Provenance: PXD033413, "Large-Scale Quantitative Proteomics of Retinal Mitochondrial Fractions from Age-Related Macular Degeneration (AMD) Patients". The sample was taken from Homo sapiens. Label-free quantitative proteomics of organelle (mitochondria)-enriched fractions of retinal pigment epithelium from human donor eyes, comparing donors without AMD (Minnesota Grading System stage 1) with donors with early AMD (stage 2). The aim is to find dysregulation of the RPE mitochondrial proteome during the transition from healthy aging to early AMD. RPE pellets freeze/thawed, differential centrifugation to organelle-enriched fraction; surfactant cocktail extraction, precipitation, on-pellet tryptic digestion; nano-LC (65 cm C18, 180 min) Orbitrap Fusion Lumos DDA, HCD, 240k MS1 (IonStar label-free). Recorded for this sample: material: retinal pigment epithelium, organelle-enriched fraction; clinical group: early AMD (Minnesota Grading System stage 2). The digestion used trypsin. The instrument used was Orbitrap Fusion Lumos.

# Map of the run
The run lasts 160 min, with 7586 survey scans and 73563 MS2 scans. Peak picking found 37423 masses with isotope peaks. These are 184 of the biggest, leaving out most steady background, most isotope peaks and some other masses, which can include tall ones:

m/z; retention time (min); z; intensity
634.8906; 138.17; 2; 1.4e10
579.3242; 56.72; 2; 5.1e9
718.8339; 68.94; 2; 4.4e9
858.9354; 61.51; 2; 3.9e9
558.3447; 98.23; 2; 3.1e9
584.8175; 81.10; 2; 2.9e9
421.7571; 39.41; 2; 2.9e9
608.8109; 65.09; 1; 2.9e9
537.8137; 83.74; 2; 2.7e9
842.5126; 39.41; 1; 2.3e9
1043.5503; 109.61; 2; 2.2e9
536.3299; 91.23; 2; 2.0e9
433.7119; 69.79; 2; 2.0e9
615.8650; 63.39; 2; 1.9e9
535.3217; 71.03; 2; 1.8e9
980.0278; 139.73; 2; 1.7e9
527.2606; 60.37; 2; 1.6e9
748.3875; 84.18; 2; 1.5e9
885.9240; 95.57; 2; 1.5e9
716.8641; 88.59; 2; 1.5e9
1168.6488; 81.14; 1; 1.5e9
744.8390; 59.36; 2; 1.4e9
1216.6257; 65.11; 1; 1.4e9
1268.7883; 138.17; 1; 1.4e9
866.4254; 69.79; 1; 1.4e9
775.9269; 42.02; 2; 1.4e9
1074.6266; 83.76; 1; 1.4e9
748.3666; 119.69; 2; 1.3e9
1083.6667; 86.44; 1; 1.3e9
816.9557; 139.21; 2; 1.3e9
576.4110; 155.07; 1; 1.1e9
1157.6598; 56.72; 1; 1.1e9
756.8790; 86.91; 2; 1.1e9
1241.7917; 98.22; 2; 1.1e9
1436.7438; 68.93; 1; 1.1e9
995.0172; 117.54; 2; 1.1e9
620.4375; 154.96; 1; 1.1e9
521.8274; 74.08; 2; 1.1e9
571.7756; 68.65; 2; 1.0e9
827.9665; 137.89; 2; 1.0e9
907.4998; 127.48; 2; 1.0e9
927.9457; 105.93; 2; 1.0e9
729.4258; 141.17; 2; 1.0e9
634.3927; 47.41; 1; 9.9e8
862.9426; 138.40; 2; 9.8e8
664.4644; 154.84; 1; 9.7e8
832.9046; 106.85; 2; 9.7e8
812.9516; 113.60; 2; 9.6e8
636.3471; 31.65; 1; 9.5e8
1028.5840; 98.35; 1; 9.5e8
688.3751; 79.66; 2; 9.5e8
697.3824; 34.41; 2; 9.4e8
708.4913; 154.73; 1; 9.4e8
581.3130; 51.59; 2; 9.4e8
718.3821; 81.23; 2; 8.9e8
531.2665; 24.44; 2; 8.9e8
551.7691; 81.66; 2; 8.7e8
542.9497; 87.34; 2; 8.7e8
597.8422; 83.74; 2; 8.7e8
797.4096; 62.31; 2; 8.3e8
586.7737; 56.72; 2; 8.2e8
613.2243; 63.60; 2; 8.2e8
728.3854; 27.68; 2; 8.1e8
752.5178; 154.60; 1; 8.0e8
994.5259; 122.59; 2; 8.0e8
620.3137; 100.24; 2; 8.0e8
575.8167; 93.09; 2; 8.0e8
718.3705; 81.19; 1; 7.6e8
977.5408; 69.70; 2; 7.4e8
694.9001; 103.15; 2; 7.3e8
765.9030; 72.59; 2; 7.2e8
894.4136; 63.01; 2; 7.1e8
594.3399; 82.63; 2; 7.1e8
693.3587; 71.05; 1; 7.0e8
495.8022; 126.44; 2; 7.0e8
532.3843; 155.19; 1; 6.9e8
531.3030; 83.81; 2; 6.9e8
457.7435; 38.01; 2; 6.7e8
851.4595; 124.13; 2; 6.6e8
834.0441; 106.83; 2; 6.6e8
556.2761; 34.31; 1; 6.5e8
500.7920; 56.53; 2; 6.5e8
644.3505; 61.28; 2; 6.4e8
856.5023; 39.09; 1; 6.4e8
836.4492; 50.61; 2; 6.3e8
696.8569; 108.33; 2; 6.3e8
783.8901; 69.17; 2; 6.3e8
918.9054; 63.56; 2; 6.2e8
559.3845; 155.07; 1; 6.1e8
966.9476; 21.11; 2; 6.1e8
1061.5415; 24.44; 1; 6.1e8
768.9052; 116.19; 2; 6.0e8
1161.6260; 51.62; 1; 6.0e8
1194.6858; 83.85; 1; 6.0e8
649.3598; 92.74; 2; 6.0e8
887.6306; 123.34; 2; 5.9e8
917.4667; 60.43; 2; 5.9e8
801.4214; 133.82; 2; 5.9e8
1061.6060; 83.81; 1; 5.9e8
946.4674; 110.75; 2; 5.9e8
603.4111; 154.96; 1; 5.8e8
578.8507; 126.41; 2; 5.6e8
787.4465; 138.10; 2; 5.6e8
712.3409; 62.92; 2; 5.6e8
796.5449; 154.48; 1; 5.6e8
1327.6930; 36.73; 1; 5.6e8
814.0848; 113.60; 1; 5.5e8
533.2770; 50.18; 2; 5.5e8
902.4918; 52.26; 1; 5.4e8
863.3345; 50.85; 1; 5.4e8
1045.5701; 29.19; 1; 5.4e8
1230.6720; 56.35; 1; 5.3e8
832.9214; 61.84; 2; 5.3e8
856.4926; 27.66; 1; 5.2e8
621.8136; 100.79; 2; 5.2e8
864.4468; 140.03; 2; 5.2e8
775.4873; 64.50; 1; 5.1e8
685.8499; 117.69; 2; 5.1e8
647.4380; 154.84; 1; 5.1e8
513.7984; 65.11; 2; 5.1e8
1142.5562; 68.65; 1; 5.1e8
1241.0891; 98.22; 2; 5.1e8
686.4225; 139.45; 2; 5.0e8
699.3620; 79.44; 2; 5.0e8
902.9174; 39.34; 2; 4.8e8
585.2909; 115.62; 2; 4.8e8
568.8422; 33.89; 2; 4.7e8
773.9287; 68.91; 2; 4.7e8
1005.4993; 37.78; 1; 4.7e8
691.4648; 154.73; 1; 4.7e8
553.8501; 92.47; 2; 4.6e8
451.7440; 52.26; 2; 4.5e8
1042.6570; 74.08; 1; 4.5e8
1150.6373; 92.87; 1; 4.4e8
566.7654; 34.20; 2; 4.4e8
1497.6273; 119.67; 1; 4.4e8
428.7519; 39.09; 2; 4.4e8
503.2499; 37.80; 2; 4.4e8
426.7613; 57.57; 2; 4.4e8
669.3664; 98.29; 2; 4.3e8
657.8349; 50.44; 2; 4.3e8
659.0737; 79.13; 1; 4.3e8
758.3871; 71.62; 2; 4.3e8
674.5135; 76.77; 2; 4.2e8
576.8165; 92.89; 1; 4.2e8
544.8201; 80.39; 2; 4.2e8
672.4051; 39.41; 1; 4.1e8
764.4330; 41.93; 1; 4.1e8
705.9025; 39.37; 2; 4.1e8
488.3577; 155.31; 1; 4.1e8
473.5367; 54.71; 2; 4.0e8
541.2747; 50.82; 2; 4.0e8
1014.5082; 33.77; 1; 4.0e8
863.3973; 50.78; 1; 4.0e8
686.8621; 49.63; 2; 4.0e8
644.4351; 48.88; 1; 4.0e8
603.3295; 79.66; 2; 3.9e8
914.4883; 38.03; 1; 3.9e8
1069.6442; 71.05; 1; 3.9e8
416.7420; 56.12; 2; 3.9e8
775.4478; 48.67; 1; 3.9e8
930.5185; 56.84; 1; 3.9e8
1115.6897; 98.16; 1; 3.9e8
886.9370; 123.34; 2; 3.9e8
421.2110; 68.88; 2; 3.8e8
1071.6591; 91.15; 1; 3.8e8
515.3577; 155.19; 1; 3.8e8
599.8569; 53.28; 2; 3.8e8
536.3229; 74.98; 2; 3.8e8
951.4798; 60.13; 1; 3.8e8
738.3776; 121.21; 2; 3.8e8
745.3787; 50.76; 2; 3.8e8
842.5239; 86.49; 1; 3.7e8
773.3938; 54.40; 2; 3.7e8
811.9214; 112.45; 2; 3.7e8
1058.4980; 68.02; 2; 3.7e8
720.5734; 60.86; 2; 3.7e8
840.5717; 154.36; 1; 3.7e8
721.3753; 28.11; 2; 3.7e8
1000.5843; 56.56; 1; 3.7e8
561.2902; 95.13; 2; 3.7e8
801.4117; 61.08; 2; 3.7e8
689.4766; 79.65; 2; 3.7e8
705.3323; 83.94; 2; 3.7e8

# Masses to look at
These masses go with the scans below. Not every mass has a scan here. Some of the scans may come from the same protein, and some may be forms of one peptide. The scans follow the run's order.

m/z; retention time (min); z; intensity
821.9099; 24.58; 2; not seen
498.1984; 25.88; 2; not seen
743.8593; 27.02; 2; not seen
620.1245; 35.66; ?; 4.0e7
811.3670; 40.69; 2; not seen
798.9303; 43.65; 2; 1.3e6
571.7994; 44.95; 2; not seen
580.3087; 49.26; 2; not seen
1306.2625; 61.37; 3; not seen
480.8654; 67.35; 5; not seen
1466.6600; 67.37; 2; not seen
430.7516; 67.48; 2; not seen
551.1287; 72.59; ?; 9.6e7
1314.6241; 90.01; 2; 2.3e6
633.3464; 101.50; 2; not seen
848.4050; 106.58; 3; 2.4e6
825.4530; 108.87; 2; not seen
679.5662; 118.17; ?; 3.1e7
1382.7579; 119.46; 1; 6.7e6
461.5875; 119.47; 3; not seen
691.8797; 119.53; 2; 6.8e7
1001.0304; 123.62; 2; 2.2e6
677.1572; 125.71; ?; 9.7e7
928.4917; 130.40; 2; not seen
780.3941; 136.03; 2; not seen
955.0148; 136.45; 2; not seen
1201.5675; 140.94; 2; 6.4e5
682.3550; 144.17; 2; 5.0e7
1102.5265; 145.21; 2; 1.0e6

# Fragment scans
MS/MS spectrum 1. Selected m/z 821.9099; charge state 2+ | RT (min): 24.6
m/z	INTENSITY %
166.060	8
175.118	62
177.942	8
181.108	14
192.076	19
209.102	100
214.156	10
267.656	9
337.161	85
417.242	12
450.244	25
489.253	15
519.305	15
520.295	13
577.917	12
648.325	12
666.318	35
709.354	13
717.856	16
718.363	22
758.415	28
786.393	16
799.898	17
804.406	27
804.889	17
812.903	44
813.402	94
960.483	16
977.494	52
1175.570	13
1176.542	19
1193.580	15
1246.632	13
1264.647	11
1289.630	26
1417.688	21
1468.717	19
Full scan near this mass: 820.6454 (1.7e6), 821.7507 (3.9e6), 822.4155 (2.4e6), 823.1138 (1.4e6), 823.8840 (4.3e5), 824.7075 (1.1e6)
Sequences that fit:
  AHQITDESLESTRR, 0.99
Source protein: Synaptosomal-associated protein 23 (SNAP23, O00161)
Peak assignments: 175.118 = y1; 519.305 = y4; 977.494 = y8; 489.253 = y8(2+); 1193.580 = y10; 717.856 = y12(2+); 786.393 = y13(2+); 209.102 = b2; 337.161 = b3; 450.244 = b4; 666.318 = b6; 1468.717 = b13; 960.483 = y8-NH3; 1175.570 = y10-H2O; 1176.542 = y10-NH3; 1289.630 = y11-NH3; 1417.688 = y12-NH3; 709.354 = y12-NH3(2+); 181.108 = a2; 812.903 = prec-H2O(2+); 813.402 = prec-NH3(2+); 718.363 = y12(2+) iso1

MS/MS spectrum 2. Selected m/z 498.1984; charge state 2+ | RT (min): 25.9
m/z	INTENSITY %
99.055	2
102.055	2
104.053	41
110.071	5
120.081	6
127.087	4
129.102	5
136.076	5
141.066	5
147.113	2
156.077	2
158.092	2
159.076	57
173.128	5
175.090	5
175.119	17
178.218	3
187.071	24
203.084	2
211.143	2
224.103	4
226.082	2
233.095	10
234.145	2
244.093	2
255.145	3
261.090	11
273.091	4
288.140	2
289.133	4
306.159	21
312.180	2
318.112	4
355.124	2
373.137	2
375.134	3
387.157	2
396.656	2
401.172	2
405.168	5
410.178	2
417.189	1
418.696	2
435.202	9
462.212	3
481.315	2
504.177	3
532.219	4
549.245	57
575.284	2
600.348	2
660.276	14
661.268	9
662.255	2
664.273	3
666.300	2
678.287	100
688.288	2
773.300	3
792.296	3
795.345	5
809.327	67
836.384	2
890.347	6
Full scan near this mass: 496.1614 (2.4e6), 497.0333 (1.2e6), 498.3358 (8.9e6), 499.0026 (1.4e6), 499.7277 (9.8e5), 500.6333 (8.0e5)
Sequences that fit:
  DAMENEMR, 0.99
Source protein: MICOS complex subunit MIC60 (IMMT, Q16891)
Peak assignments: 175.119 = y1; 306.159 = y2; 435.202 = y3; 549.245 = y4; 678.287 = y5; 809.327 = y6; 405.168 = y6(2+); 187.071 = b2; 318.112 = b3; 158.092 = y1-NH3; 289.133 = y2-NH3; 417.189 = y3-H2O; 532.219 = y4-NH3; 660.276 = y5-H2O; 792.296 = y6-NH3; 396.656 = y6-NH3(2+); 159.076 = a2; 175.090 = AM-CO internal; 203.084 = AM internal; 226.082 = EN-H2O internal; 233.095 = ME-CO internal; 244.093 = EN internal; 261.090 = ME internal; 355.124 = ENE-H2O internal; 373.137 = ENE internal; 375.134 = MEN internal; 504.177 = MENE internal; 102.055 = imm. E; 104.053 = imm. M

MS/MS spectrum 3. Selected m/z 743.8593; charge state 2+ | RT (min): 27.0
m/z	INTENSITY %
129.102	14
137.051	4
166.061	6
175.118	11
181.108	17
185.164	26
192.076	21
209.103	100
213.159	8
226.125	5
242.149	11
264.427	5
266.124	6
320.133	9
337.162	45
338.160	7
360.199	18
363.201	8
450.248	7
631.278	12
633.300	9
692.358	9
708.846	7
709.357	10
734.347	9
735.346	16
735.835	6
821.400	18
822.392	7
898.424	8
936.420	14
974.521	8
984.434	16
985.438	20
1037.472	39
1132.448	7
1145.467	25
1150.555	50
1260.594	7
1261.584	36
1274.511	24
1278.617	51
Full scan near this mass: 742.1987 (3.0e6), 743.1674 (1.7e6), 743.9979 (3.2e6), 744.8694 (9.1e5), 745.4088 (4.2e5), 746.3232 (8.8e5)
Relative to scan 1, the neutral mass is about 156.10 Da lighter. The peaks in common include scan 1's b2, b3, b4 and y1. Moved by the same mass: that scan's y4 to 363.201 (y3 here), y8 to 821.400 (y7 here), y10 to 1037.472 (y9 here).
Sequences that fit:
  AHQITDESLESTR, 0.99
Source protein: Synaptosomal-associated protein 23 (SNAP23, O00161)
Peak assignments: 175.118 = y1; 363.201 = y3; 692.358 = y6; 821.400 = y7; 936.420 = y8; 1037.472 = y9; 1150.555 = y10; 1278.617 = y11; 209.103 = b2; 337.162 = b3; 450.248 = b4; 1260.594 = y11-H2O; 1261.584 = y11-NH3; 320.133 = b3-NH3; 181.108 = a2; 735.346 = prec-NH3(2+); 242.149 = QI internal; 266.124 = HQ internal

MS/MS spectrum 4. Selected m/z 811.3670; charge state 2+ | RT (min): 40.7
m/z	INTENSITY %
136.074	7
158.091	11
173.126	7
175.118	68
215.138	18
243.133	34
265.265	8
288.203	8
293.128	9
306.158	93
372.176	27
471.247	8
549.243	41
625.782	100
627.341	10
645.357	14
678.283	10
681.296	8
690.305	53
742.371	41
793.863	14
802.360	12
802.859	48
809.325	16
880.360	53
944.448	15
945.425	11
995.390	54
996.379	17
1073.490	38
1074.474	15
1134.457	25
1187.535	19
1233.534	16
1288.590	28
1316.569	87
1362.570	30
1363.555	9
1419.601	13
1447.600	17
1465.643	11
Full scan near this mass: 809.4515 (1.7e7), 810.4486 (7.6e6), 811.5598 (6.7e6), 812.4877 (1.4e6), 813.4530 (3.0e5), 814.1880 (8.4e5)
Compared with scan 2, this peptide measures about 626.34 Da heavier. Shared peaks include scan 2's y1, y2, y4, y5 and y6. Shifted by that mass: that scan's b3 to 944.448 (b8 here).
Sequences that fit:
  IEEVRDAMENEMR, 0.99
Source protein: MICOS complex subunit MIC60 (IMMT, Q16891)
Peak assignments: 175.118 = y1; 306.158 = y2; 549.243 = y4; 678.283 = y5; 809.325 = y6; 880.360 = y7; 995.390 = y8; 625.782 = y10(2+); 690.305 = y11(2+); 243.133 = b2; 372.176 = b3; 471.247 = b4; 627.341 = b5; 742.371 = b6; 944.448 = b8; 1073.490 = b9; 1187.535 = b10; 1316.569 = b11; 1447.600 = b12; 158.091 = y1-NH3; 1134.457 = y9-NH3; 1233.534 = y10-NH3; 1362.570 = y11-NH3; 681.296 = y11-H2O(2+); 215.138 = a2; 802.360 = prec-H2O(2+); 802.859 = prec-NH3(2+)

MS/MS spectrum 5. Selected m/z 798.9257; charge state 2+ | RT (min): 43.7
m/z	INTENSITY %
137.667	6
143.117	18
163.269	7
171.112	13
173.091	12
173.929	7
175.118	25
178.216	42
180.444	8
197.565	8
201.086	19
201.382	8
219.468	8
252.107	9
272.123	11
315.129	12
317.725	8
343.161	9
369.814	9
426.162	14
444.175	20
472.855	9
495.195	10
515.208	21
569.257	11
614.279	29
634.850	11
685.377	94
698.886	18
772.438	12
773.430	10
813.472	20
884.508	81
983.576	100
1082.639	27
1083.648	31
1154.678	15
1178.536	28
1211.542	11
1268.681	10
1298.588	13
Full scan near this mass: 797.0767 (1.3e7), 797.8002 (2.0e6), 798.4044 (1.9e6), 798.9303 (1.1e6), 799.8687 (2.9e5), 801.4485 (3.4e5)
Sequences that fit:
  AEAGDAVVAKPGVWAR, 0.99
Source protein: Mitochondrial import inner membrane translocase subunit Tim29 (TIMM29, Q9BSF4)
Peak assignments: 175.118 = y1; 685.377 = y6; 813.472 = y7; 884.508 = y8; 983.576 = y9; 1082.639 = y10; 698.886 = y14(2+); 201.086 = b2; 272.123 = b3; 444.175 = b5; 515.208 = b6; 614.279 = b7; 426.162 = b5-H2O; 173.091 = a2; 143.117 = AV-CO internal; 171.112 = AV internal; 315.129 = AGDA internal; 343.161 = GDAV internal; 1083.648 = y10 iso1

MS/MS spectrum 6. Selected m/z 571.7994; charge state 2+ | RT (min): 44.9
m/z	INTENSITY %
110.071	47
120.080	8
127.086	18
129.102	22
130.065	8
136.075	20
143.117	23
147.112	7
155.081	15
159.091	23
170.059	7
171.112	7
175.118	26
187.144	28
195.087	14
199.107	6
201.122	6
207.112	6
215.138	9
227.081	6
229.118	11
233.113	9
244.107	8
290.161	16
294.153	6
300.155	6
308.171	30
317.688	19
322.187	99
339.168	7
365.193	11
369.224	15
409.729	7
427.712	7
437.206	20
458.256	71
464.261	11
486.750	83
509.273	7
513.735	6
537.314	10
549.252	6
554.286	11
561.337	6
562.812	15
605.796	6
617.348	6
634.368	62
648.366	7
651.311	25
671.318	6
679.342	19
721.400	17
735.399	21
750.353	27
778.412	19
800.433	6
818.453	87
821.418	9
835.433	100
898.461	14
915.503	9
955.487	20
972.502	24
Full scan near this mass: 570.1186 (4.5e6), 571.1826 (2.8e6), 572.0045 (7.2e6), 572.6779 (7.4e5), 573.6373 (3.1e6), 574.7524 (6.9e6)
Sequences that fit:
  AVHGVLEDFR, 0.99
Source protein: Interphotoreceptor matrix proteoglycan 1 (IMPG1, Q17R60)
Peak assignments: 175.118 = y1; 322.187 = y2; 679.342 = y5; 778.412 = y6; 835.433 = y7; 972.502 = y8; 486.750 = y8(2+); 171.112 = b2; 308.171 = b3; 365.193 = b4; 464.261 = b5; 821.418 = b8; 290.161 = b3-H2O; 143.117 = a2; 195.087 = HG internal; 110.071 = imm. H; 120.080 = imm. F

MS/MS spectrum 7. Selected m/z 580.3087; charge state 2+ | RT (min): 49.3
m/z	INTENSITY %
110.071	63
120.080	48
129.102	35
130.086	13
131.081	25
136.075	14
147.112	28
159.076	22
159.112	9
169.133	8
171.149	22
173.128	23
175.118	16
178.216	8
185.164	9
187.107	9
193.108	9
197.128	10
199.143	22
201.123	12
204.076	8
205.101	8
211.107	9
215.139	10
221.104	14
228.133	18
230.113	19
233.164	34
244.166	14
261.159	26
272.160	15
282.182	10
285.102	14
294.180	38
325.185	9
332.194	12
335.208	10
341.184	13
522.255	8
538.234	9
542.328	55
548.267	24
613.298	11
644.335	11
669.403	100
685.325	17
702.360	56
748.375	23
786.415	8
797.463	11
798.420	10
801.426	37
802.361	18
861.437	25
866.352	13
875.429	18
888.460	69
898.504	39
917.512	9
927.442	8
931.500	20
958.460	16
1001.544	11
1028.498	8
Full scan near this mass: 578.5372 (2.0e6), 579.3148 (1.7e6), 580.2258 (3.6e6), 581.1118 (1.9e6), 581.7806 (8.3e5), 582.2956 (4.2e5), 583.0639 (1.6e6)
Sequences that fit:
  SALSVC(cam)PLNAK, 0.99
Source protein: Protein O-mannosyl-transferase TMTC4 (TMTC4, Q5T4D3)
Peak assignments: 147.112 = y1; 332.194 = y3; 542.328 = y5; 702.360 = y6; 801.426 = y7; 888.460 = y8; 1001.544 = y9; 159.076 = b2; 272.160 = b3; 129.102 = y1-H2O; 130.086 = y1-NH3; 201.123 = y2-NH3; 341.184 = b4-H2O; 131.081 = a2; 244.166 = a3; 325.185 = PLN internal

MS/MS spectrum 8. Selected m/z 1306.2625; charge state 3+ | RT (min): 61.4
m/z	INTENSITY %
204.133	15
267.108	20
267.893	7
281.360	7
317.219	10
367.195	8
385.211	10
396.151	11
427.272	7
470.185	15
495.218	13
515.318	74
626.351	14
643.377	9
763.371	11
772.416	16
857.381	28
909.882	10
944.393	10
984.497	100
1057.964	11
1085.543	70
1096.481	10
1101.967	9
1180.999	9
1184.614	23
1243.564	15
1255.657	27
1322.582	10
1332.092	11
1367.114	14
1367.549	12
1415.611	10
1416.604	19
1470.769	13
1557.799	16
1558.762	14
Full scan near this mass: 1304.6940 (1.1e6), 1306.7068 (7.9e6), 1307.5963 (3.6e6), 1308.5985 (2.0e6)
Sequences that fit:
  HEEVSQFKEEGDASEDSPLSSASSQAVTPDEQPTLGK, 0.99
Source protein: Ermin (ERMN, Q8TAM6)
Peak assignments: 204.133 = y2; 317.219 = y3; 515.318 = y5; 643.377 = y6; 772.416 = y7; 984.497 = y9; 1085.543 = y10; 1184.614 = y11; 1255.657 = y12; 1470.769 = y14; 1557.799 = y15; 267.108 = b2; 396.151 = b3; 495.218 = b4; 857.381 = b7; 1243.564 = b10; 1415.611 = b12; 1057.964 = b19(2+); 1367.114 = b26(2+); 1416.604 = b27(2+); 626.351 = y6-NH3; 944.393 = b17-NH3(2+); 1322.582 = b25-H2O(2+); 385.211 = SPLS internal; 470.185 = PDEQ internal

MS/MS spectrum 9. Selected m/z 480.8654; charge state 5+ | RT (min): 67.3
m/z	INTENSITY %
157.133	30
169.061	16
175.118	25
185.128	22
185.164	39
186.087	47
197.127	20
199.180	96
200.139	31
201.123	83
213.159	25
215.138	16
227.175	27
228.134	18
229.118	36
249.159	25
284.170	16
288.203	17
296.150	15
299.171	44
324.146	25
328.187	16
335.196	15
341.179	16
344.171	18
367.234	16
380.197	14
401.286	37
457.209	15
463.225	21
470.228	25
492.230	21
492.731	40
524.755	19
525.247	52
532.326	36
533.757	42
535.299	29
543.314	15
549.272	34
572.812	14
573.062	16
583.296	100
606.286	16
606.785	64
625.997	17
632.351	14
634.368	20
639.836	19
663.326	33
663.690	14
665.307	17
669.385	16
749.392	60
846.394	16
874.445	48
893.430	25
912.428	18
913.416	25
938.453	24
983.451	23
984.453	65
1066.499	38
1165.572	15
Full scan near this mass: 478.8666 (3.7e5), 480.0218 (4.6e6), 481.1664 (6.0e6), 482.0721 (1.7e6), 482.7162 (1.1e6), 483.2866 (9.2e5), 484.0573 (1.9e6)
Sequences that fit:
  IANLLKPDKEIVQD(-h2o)GDHMIIR, 0.45
  IANLLKPDKEIVQDGD(-h2o)HMIIR, 0.45
The peaks do not settle the modification site.
Source protein: Retinol-binding protein 1 (RBP1, P09455)
Peak assignments for the first candidate: 175.118 = y1; 288.203 = y2; 401.286 = y3; 532.326 = y4; 669.385 = y5; 335.196 = y5(2+); 938.453 = y8; 1066.499 = y9; 533.757 = y9(2+); 1165.572 = y10; 583.296 = y10(2+); 639.836 = y11(2+); 874.445 = y15(2+); 625.997 = y16(3+); 663.690 = y17(3+); 185.128 = b2; 299.171 = b3; 524.755 = y9-H2O(2+); 525.247 = y9-NH3(2+); 367.234 = b7-NH3(2+); 157.133 = a2; 341.179 = KPD internal

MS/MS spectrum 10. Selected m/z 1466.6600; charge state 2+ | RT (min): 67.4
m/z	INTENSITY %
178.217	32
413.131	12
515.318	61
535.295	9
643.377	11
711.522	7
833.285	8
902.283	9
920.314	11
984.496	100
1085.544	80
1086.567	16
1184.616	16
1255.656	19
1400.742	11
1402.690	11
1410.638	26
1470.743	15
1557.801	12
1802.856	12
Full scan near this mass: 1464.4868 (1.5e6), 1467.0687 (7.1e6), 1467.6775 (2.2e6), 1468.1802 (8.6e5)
Relative to scan 8, the neutral mass is about 984.46 Da lighter. Shared peaks include that scan's y5, y6, y9, y10, y11, y12, y14 and y15.
Sequences that fit:
  EEGDASEDSPLSSASSQAVTPDEQPTLGK, 0.90
Source protein: Ermin (ERMN, Q8TAM6)
Peak assignments: 515.318 = y5; 643.377 = y6; 984.496 = y9; 1085.544 = y10; 1184.616 = y11; 1255.656 = y12; 1470.743 = y14; 1557.801 = y15; 1802.856 = y18; 833.285 = b8; 920.314 = b9; 413.131 = b4-H2O

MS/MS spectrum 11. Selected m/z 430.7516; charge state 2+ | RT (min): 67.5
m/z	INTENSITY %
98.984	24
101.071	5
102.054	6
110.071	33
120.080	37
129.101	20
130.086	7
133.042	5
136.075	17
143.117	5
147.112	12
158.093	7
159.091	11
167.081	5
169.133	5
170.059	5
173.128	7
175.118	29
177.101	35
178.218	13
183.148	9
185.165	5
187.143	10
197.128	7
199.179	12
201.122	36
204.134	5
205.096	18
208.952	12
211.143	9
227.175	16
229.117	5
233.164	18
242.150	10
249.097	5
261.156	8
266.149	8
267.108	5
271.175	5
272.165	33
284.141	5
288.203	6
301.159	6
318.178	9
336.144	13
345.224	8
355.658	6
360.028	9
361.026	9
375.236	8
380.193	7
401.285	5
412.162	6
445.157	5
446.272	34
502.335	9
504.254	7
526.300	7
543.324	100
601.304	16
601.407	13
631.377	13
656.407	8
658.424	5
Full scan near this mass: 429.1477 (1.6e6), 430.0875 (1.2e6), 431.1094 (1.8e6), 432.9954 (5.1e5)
Sequences that fit:
  GFLPASLR, 0.99
Source protein: Peroxisomal ATPase PEX1 (PEX1, O43933)
Peak assignments: 175.118 = y1; 288.203 = y2; 375.236 = y3; 446.272 = y4; 543.324 = y5; 272.165 = y5(2+); 656.407 = y6; 205.096 = b2; 318.178 = b3; 158.093 = y1-NH3; 271.175 = y2-NH3; 526.300 = y5-NH3; 177.101 = a2; 173.128 = SL-CO internal; 183.148 = LP-CO internal; 201.122 = SL internal; 211.143 = LP internal; 120.080 = imm. F

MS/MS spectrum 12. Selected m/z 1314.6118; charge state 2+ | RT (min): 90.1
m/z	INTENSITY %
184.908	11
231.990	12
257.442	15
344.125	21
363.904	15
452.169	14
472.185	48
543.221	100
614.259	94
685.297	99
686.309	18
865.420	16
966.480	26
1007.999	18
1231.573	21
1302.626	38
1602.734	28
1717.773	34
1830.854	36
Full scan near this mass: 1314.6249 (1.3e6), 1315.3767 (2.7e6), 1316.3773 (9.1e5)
Sequences that fit:
  C(pyrocam)SLQAAAILDANDAHQTETSSSQVK, 0.70
Source protein: Signal recognition particle subunit SRP68 (SRP68, Q9UHB9), if the peptide is right
Peak assignments: 865.420 = y8; 966.480 = y9; 1231.573 = y11; 1302.626 = y12; 1602.734 = y15; 1717.773 = y16; 1830.854 = y17; 1007.999 = y19(2+); 344.125 = b3; 472.185 = b4; 543.221 = b5; 614.259 = b6; 685.297 = b7

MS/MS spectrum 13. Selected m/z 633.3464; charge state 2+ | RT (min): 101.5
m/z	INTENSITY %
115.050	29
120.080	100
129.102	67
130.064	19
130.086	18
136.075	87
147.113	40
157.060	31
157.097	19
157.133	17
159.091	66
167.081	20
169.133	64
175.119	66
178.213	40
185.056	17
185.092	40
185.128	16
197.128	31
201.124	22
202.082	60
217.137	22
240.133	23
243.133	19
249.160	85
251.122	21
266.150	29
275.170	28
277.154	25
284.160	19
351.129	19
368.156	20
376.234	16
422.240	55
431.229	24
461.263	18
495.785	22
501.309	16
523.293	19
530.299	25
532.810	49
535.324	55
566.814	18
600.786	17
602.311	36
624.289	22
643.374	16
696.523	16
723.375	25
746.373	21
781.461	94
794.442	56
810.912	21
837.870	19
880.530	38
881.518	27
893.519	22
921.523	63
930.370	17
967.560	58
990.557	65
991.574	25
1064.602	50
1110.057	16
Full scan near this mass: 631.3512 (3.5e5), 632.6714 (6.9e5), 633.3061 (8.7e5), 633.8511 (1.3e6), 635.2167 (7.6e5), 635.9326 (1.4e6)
Sequences that fit:
  SNPSVFVIFQK, 0.99
Source protein: Zinc finger CCCH-type antiviral protein 1 (ZC3HAV1, Q7Z2W4)
Peak assignments: 147.113 = y1; 275.170 = y2; 422.240 = y3; 535.324 = y4; 781.461 = y6; 880.530 = y7; 967.560 = y8; 1064.602 = y9; 532.810 = y9(2+); 202.082 = b2; 129.102 = y1-H2O; 130.086 = y1-NH3; 185.056 = b2-NH3; 368.156 = b4-H2O; 266.150 = PSV-H2O internal; 284.160 = PSV internal; 431.229 = PSVF internal; 530.299 = PSVFV internal; 120.080 = imm. F

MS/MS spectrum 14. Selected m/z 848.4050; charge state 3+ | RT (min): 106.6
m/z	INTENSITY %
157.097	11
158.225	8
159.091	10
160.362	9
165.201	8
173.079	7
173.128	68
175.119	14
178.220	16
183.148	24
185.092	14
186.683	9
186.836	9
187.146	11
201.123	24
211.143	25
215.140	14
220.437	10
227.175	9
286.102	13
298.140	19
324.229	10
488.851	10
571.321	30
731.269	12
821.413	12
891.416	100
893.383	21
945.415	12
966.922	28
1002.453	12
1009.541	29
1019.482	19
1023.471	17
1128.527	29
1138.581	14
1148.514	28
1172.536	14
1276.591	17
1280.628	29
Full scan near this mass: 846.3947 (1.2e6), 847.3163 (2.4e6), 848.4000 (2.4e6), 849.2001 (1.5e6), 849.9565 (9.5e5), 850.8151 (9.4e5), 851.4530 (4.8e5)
Sequences that fit:
  SLSPLLFC(cam)YADKEQPNLC(cam)TMR, 0.99
Source protein: Intermembrane lipid transfer protein VPS13D (VPS13D, Q5THJ4)
Peak assignments: 175.119 = y1; 891.416 = y7; 1019.482 = y8; 1148.514 = y9; 1276.591 = y10; 893.383 = y14(2+); 966.922 = y15(2+); 1023.471 = y16(2+); 1128.527 = y18(2+); 201.123 = b2; 1002.453 = y8-NH3; 173.128 = a2; 157.097 = SP-CO internal; 183.148 = PL-CO internal; 185.092 = SP internal; 211.143 = PL internal; 227.175 = LL internal; 324.229 = PLL internal

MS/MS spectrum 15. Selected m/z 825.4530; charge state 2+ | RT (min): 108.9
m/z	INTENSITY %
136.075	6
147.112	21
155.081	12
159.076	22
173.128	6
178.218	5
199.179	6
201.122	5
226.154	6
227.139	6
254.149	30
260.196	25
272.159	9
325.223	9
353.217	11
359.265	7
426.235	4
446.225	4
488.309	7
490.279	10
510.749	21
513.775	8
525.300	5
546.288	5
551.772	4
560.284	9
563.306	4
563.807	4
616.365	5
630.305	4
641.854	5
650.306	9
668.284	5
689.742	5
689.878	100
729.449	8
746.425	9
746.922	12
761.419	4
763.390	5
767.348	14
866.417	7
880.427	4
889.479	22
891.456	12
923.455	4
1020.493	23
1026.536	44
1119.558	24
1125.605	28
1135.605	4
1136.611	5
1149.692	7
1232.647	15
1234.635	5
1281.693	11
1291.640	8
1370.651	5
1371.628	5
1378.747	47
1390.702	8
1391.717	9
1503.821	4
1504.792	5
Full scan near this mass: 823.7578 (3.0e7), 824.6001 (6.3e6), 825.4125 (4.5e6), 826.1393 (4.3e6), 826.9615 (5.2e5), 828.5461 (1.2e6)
Sequences that fit:
  SALPGVVHC(cam)LQEVLK, 0.99
Source protein: Retinol-binding protein 3 (RBP3, P10745)
Peak assignments: 147.112 = y1; 260.196 = y2; 359.265 = y3; 488.309 = y4; 616.365 = y5; 729.449 = y6; 889.479 = y7; 1026.536 = y8; 513.775 = y8(2+); 1125.605 = y9; 563.306 = y9(2+); 1281.693 = y11; 1378.747 = y12; 689.878 = y12(2+); 746.425 = y13(2+); 159.076 = b2; 272.159 = b3; 426.235 = b5; 525.300 = b6; 1291.640 = b12; 1390.702 = b13; 254.149 = b3-H2O; 155.081 = PG internal; 353.217 = PGVV internal; 490.279 = PGVVH internal; 650.306 = PGVVHC(cam) internal; 563.807 = y9(2+) iso1; 746.922 = y13(2+) iso1

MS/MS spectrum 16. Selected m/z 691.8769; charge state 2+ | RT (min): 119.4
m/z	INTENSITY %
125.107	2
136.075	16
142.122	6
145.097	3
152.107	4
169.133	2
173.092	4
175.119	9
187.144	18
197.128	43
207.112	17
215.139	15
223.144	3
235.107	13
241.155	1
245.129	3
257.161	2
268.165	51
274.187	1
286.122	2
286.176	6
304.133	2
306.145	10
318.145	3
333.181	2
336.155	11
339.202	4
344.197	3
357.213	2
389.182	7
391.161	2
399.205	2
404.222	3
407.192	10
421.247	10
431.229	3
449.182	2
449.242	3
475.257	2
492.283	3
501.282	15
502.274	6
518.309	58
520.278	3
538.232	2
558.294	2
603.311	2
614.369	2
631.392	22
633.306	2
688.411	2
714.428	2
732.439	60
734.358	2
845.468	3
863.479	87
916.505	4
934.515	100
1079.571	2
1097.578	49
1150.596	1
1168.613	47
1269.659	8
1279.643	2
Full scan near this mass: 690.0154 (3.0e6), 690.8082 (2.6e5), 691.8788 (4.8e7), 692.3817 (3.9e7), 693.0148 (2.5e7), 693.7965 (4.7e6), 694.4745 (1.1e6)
Sequences that fit:
  LTAYAMTIPFVR, 0.99
Source protein: Trifunctional enzyme subunit alpha, mitochondrial (HADHA, P40939)
Peak assignments: 175.119 = y1; 274.187 = y2; 518.309 = y4; 631.392 = y5; 732.439 = y6; 863.479 = y7; 934.515 = y8; 1097.578 = y9; 1168.613 = y10; 1269.659 = y11; 215.139 = b2; 286.176 = b3; 449.242 = b4; 520.278 = b5; 257.161 = y2-NH3; 501.282 = y4-NH3; 614.369 = y5-NH3; 714.428 = y6-H2O; 845.468 = y7-H2O; 916.505 = y8-H2O; 1079.571 = y9-H2O; 1150.596 = y10-H2O; 197.128 = b2-H2O; 268.165 = b3-H2O; 431.229 = b4-H2O; 633.306 = b6-H2O; 734.358 = b7-H2O; 187.144 = a2; 421.247 = a4; 492.283 = a5; 145.097 = TA-CO internal; 173.092 = TA internal; 207.112 = AY-CO internal; 235.107 = AY internal; 245.129 = PF internal; 286.122 = AMT-H2O internal; 304.133 = AMT internal; 306.145 = AYA internal; 318.145 = TAY-H2O internal; 336.155 = TAY internal; 344.197 = PFV internal; 407.192 = TAYA internal; 136.075 = imm. Y

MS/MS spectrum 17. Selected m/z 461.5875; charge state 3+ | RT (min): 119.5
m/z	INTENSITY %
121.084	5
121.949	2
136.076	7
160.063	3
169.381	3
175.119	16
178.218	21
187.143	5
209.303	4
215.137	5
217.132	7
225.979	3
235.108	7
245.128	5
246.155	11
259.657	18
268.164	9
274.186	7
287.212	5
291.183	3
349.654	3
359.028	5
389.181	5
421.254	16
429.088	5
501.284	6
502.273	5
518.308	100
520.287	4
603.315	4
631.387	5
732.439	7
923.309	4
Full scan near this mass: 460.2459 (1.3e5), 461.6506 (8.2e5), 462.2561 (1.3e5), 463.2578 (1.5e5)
The same neutral mass as scan 16, in a different charge state and at about the same time. The peaks in common include scan 16's b2, y1, y2, y4, y5 and y6.
Sequences that fit:
  LTAYAMTIPFVR, 0.99
Source protein: Trifunctional enzyme subunit alpha, mitochondrial (HADHA, P40939)
Peak assignments: 175.119 = y1; 274.186 = y2; 421.254 = y3; 518.308 = y4; 259.657 = y4(2+); 631.387 = y5; 732.439 = y6; 215.137 = b2; 501.284 = y4-NH3; 268.164 = b3-H2O; 187.143 = a2; 217.132 = PF-CO internal; 235.108 = AY internal; 245.128 = PF internal; 136.076 = imm. Y

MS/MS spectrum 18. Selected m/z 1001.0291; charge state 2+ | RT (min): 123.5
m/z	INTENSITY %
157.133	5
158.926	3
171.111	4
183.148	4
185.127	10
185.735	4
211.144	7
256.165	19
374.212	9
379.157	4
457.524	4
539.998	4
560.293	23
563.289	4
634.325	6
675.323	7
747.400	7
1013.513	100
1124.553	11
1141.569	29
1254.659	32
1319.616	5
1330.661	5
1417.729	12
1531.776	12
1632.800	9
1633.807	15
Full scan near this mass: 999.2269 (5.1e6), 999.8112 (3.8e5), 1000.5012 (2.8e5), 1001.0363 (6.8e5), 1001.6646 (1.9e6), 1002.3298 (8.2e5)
Sequences that fit:
  LAALTNYLQPQLDWQAR, 0.99
Source protein: Transport and Golgi organization protein 2 homolog (TANGO2, Q6ICL3)
Peak assignments: 374.212 = y3; 560.293 = y4; 675.323 = y5; 1013.513 = y8; 1141.569 = y9; 1254.659 = y10; 1417.729 = y11; 1531.776 = y12; 1632.800 = y13; 185.127 = b2; 256.165 = b3; 747.400 = b7; 1124.553 = y9-NH3; 157.133 = a2; 379.157 = TNY internal; 1633.807 = y13 iso1

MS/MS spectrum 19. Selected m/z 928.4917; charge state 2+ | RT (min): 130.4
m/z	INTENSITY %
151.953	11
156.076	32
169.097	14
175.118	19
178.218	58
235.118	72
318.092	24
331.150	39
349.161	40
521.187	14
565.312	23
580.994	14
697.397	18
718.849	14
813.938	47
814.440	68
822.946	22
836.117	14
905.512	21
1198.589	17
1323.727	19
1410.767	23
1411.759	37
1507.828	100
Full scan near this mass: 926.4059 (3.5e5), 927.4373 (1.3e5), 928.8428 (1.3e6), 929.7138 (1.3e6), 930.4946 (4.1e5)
Sequences that fit:
  NPHPSSAFLNLIGFVSR, 0.90
Source protein: Biliverdin reductase A (BLVRA, P53004)
Peak assignments: 175.118 = y1; 565.312 = y5; 905.512 = y8; 1323.727 = y12; 1410.767 = y13; 1507.828 = y14; 822.946 = y15(2+); 349.161 = b3; 813.938 = y15-H2O(2+); 814.440 = y15-NH3(2+); 331.150 = b3-H2O; 235.118 = PH internal; 1411.759 = y13 iso1

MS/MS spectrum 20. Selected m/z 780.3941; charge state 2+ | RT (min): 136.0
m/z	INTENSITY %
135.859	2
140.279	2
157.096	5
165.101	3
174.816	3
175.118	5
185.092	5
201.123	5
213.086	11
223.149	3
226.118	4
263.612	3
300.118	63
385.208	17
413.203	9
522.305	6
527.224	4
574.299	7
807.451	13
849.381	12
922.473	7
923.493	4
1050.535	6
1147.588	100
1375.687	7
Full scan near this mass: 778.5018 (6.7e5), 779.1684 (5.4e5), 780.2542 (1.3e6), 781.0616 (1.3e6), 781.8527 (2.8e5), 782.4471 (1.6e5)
Sequences that fit:
  SPDIPQDWVSFLR, 0.99
Source protein: Insulin-like growth factor-binding protein 3 receptor (TMEM219, Q86XT9)
Peak assignments: 175.118 = y1; 522.305 = y4; 807.451 = y6; 922.473 = y7; 1050.535 = y8; 1147.588 = y9; 574.299 = y9(2+); 1375.687 = y11; 185.092 = b2; 300.118 = b3; 413.203 = b4; 157.096 = a2; 385.208 = a4; 213.086 = PD internal; 226.118 = PQ internal; 527.224 = PQDW internal

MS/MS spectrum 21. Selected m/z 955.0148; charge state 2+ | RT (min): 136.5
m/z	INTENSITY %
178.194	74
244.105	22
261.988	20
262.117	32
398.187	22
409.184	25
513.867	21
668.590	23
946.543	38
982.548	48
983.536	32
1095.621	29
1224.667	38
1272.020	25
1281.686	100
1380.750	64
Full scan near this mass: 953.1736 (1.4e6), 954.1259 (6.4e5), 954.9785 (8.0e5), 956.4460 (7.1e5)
Sequences that fit:
  GWATLVGEITAGNLLHTR, 0.90
Source protein: Retinol-binding protein 3 (RBP3, P10745)
Peak assignments: 982.548 = y9; 1095.621 = y10; 1224.667 = y11; 1281.686 = y12; 1380.750 = y13; 244.105 = b2; 398.187 = b4-H2O

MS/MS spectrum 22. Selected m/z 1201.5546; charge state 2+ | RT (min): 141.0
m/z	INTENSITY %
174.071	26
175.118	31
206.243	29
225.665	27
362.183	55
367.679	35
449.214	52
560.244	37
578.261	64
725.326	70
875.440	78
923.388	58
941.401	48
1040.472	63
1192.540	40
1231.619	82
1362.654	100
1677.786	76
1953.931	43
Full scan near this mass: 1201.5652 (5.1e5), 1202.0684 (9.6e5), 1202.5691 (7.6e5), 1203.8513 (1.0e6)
Sequences that fit:
  (pyro)-ELHSEFSEVMNEIWASDQIR, 0.40
Source protein: Trifunctional enzyme subunit alpha, mitochondrial (HADHA, P40939), if the peptide is right
Peak assignments: 175.118 = y1; 875.440 = y7; 1231.619 = y10; 1362.654 = y11; 1677.786 = y14; 1953.931 = y16; 362.183 = b3; 449.214 = b4; 578.261 = b5; 725.326 = b6; 941.401 = b8; 1040.472 = b9; 560.244 = b5-H2O; 923.388 = b8-H2O; 1192.540 = prec-H2O(2+)

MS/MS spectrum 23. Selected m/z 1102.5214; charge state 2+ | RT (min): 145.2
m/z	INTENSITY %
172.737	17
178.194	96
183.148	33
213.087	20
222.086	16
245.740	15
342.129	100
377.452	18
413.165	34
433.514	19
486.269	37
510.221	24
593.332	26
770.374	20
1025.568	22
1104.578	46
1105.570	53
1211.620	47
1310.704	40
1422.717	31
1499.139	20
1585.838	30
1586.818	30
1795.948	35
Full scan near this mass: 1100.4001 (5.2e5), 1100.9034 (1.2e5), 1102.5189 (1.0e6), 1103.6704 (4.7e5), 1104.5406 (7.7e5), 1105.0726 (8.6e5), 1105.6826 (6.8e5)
Sequences that fit:
  ADPEVC(cam)C(cam)FITKILC(cam)AHGGR, 0.60
Source protein: Zinc finger CCCH-type antiviral protein 1 (ZC3HAV1, Q7Z2W4), if the peptide is right
Peak assignments: 770.374 = y7; 413.165 = b4

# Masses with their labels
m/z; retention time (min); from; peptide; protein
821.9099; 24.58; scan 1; AHQITDESLESTRR; SNAP23
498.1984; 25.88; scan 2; DAMENEMR; IMMT
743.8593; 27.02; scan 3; AHQITDESLESTR; SNAP23
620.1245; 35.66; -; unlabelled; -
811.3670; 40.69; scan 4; IEEVRDAMENEMR; IMMT
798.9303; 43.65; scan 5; AEAGDAVVAKPGVWAR; TIMM29
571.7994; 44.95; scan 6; AVHGVLEDFR; IMPG1
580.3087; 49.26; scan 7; SALSVC(cam)PLNAK; TMTC4
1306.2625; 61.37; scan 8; HEEVSQFKEEGDASEDSPLSSASSQAVTPDEQPTLGK; ERMN
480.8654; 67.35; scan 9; IANLLKPDKEIVQD(-h2o)GDHMIIR (site uncertain); RBP1
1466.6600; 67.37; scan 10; EEGDASEDSPLSSASSQAVTPDEQPTLGK; ERMN
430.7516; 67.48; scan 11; GFLPASLR; PEX1
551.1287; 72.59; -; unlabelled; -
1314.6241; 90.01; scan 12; C(pyrocam)SLQAAAILDANDAHQTETSSSQVK (uncertain); SRP68, if the peptide is right
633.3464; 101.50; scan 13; SNPSVFVIFQK; ZC3HAV1
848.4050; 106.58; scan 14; SLSPLLFC(cam)YADKEQPNLC(cam)TMR; VPS13D
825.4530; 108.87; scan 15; SALPGVVHC(cam)LQEVLK; RBP3
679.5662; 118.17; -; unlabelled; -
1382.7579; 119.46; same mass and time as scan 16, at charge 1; LTAYAMTIPFVR; HADHA
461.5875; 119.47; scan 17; LTAYAMTIPFVR; HADHA
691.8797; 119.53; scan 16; LTAYAMTIPFVR; HADHA
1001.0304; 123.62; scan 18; LAALTNYLQPQLDWQAR; TANGO2
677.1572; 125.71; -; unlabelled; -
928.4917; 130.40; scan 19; NPHPSSAFLNLIGFVSR; BLVRA
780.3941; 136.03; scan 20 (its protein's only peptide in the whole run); SPDIPQDWVSFLR; TMEM219 (rests on one peptide)
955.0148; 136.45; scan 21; GWATLVGEITAGNLLHTR; RBP3
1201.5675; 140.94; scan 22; (pyro)-ELHSEFSEVMNEIWASDQIR (only a guess); HADHA, if the peptide is right
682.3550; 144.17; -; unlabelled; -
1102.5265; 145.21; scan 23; ADPEVC(cam)C(cam)FITKILC(cam)AHGGR (uncertain); ZC3HAV1, if the peptide is right

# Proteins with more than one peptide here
- Scans 1 and 3: 2 peptides of Synaptosomal-associated protein 23 (SNAP23, O00161). These scans cover residues 13-26 of its 211 residues.
- Scans 2 and 4: 2 peptides of MICOS complex subunit MIC60 (IMMT, Q16891). These scans cover residues 468-480 of its 758 residues.
- Scans 8 and 10: 2 peptides of Ermin (ERMN, Q8TAM6). These scans cover residues 210-246 of its 284 residues.
- Scans 15 and 21: 2 peptides of Retinol-binding protein 3 (RBP3, P10745). These scans cover residues 324-338 and 560-577 of its 1247 residues.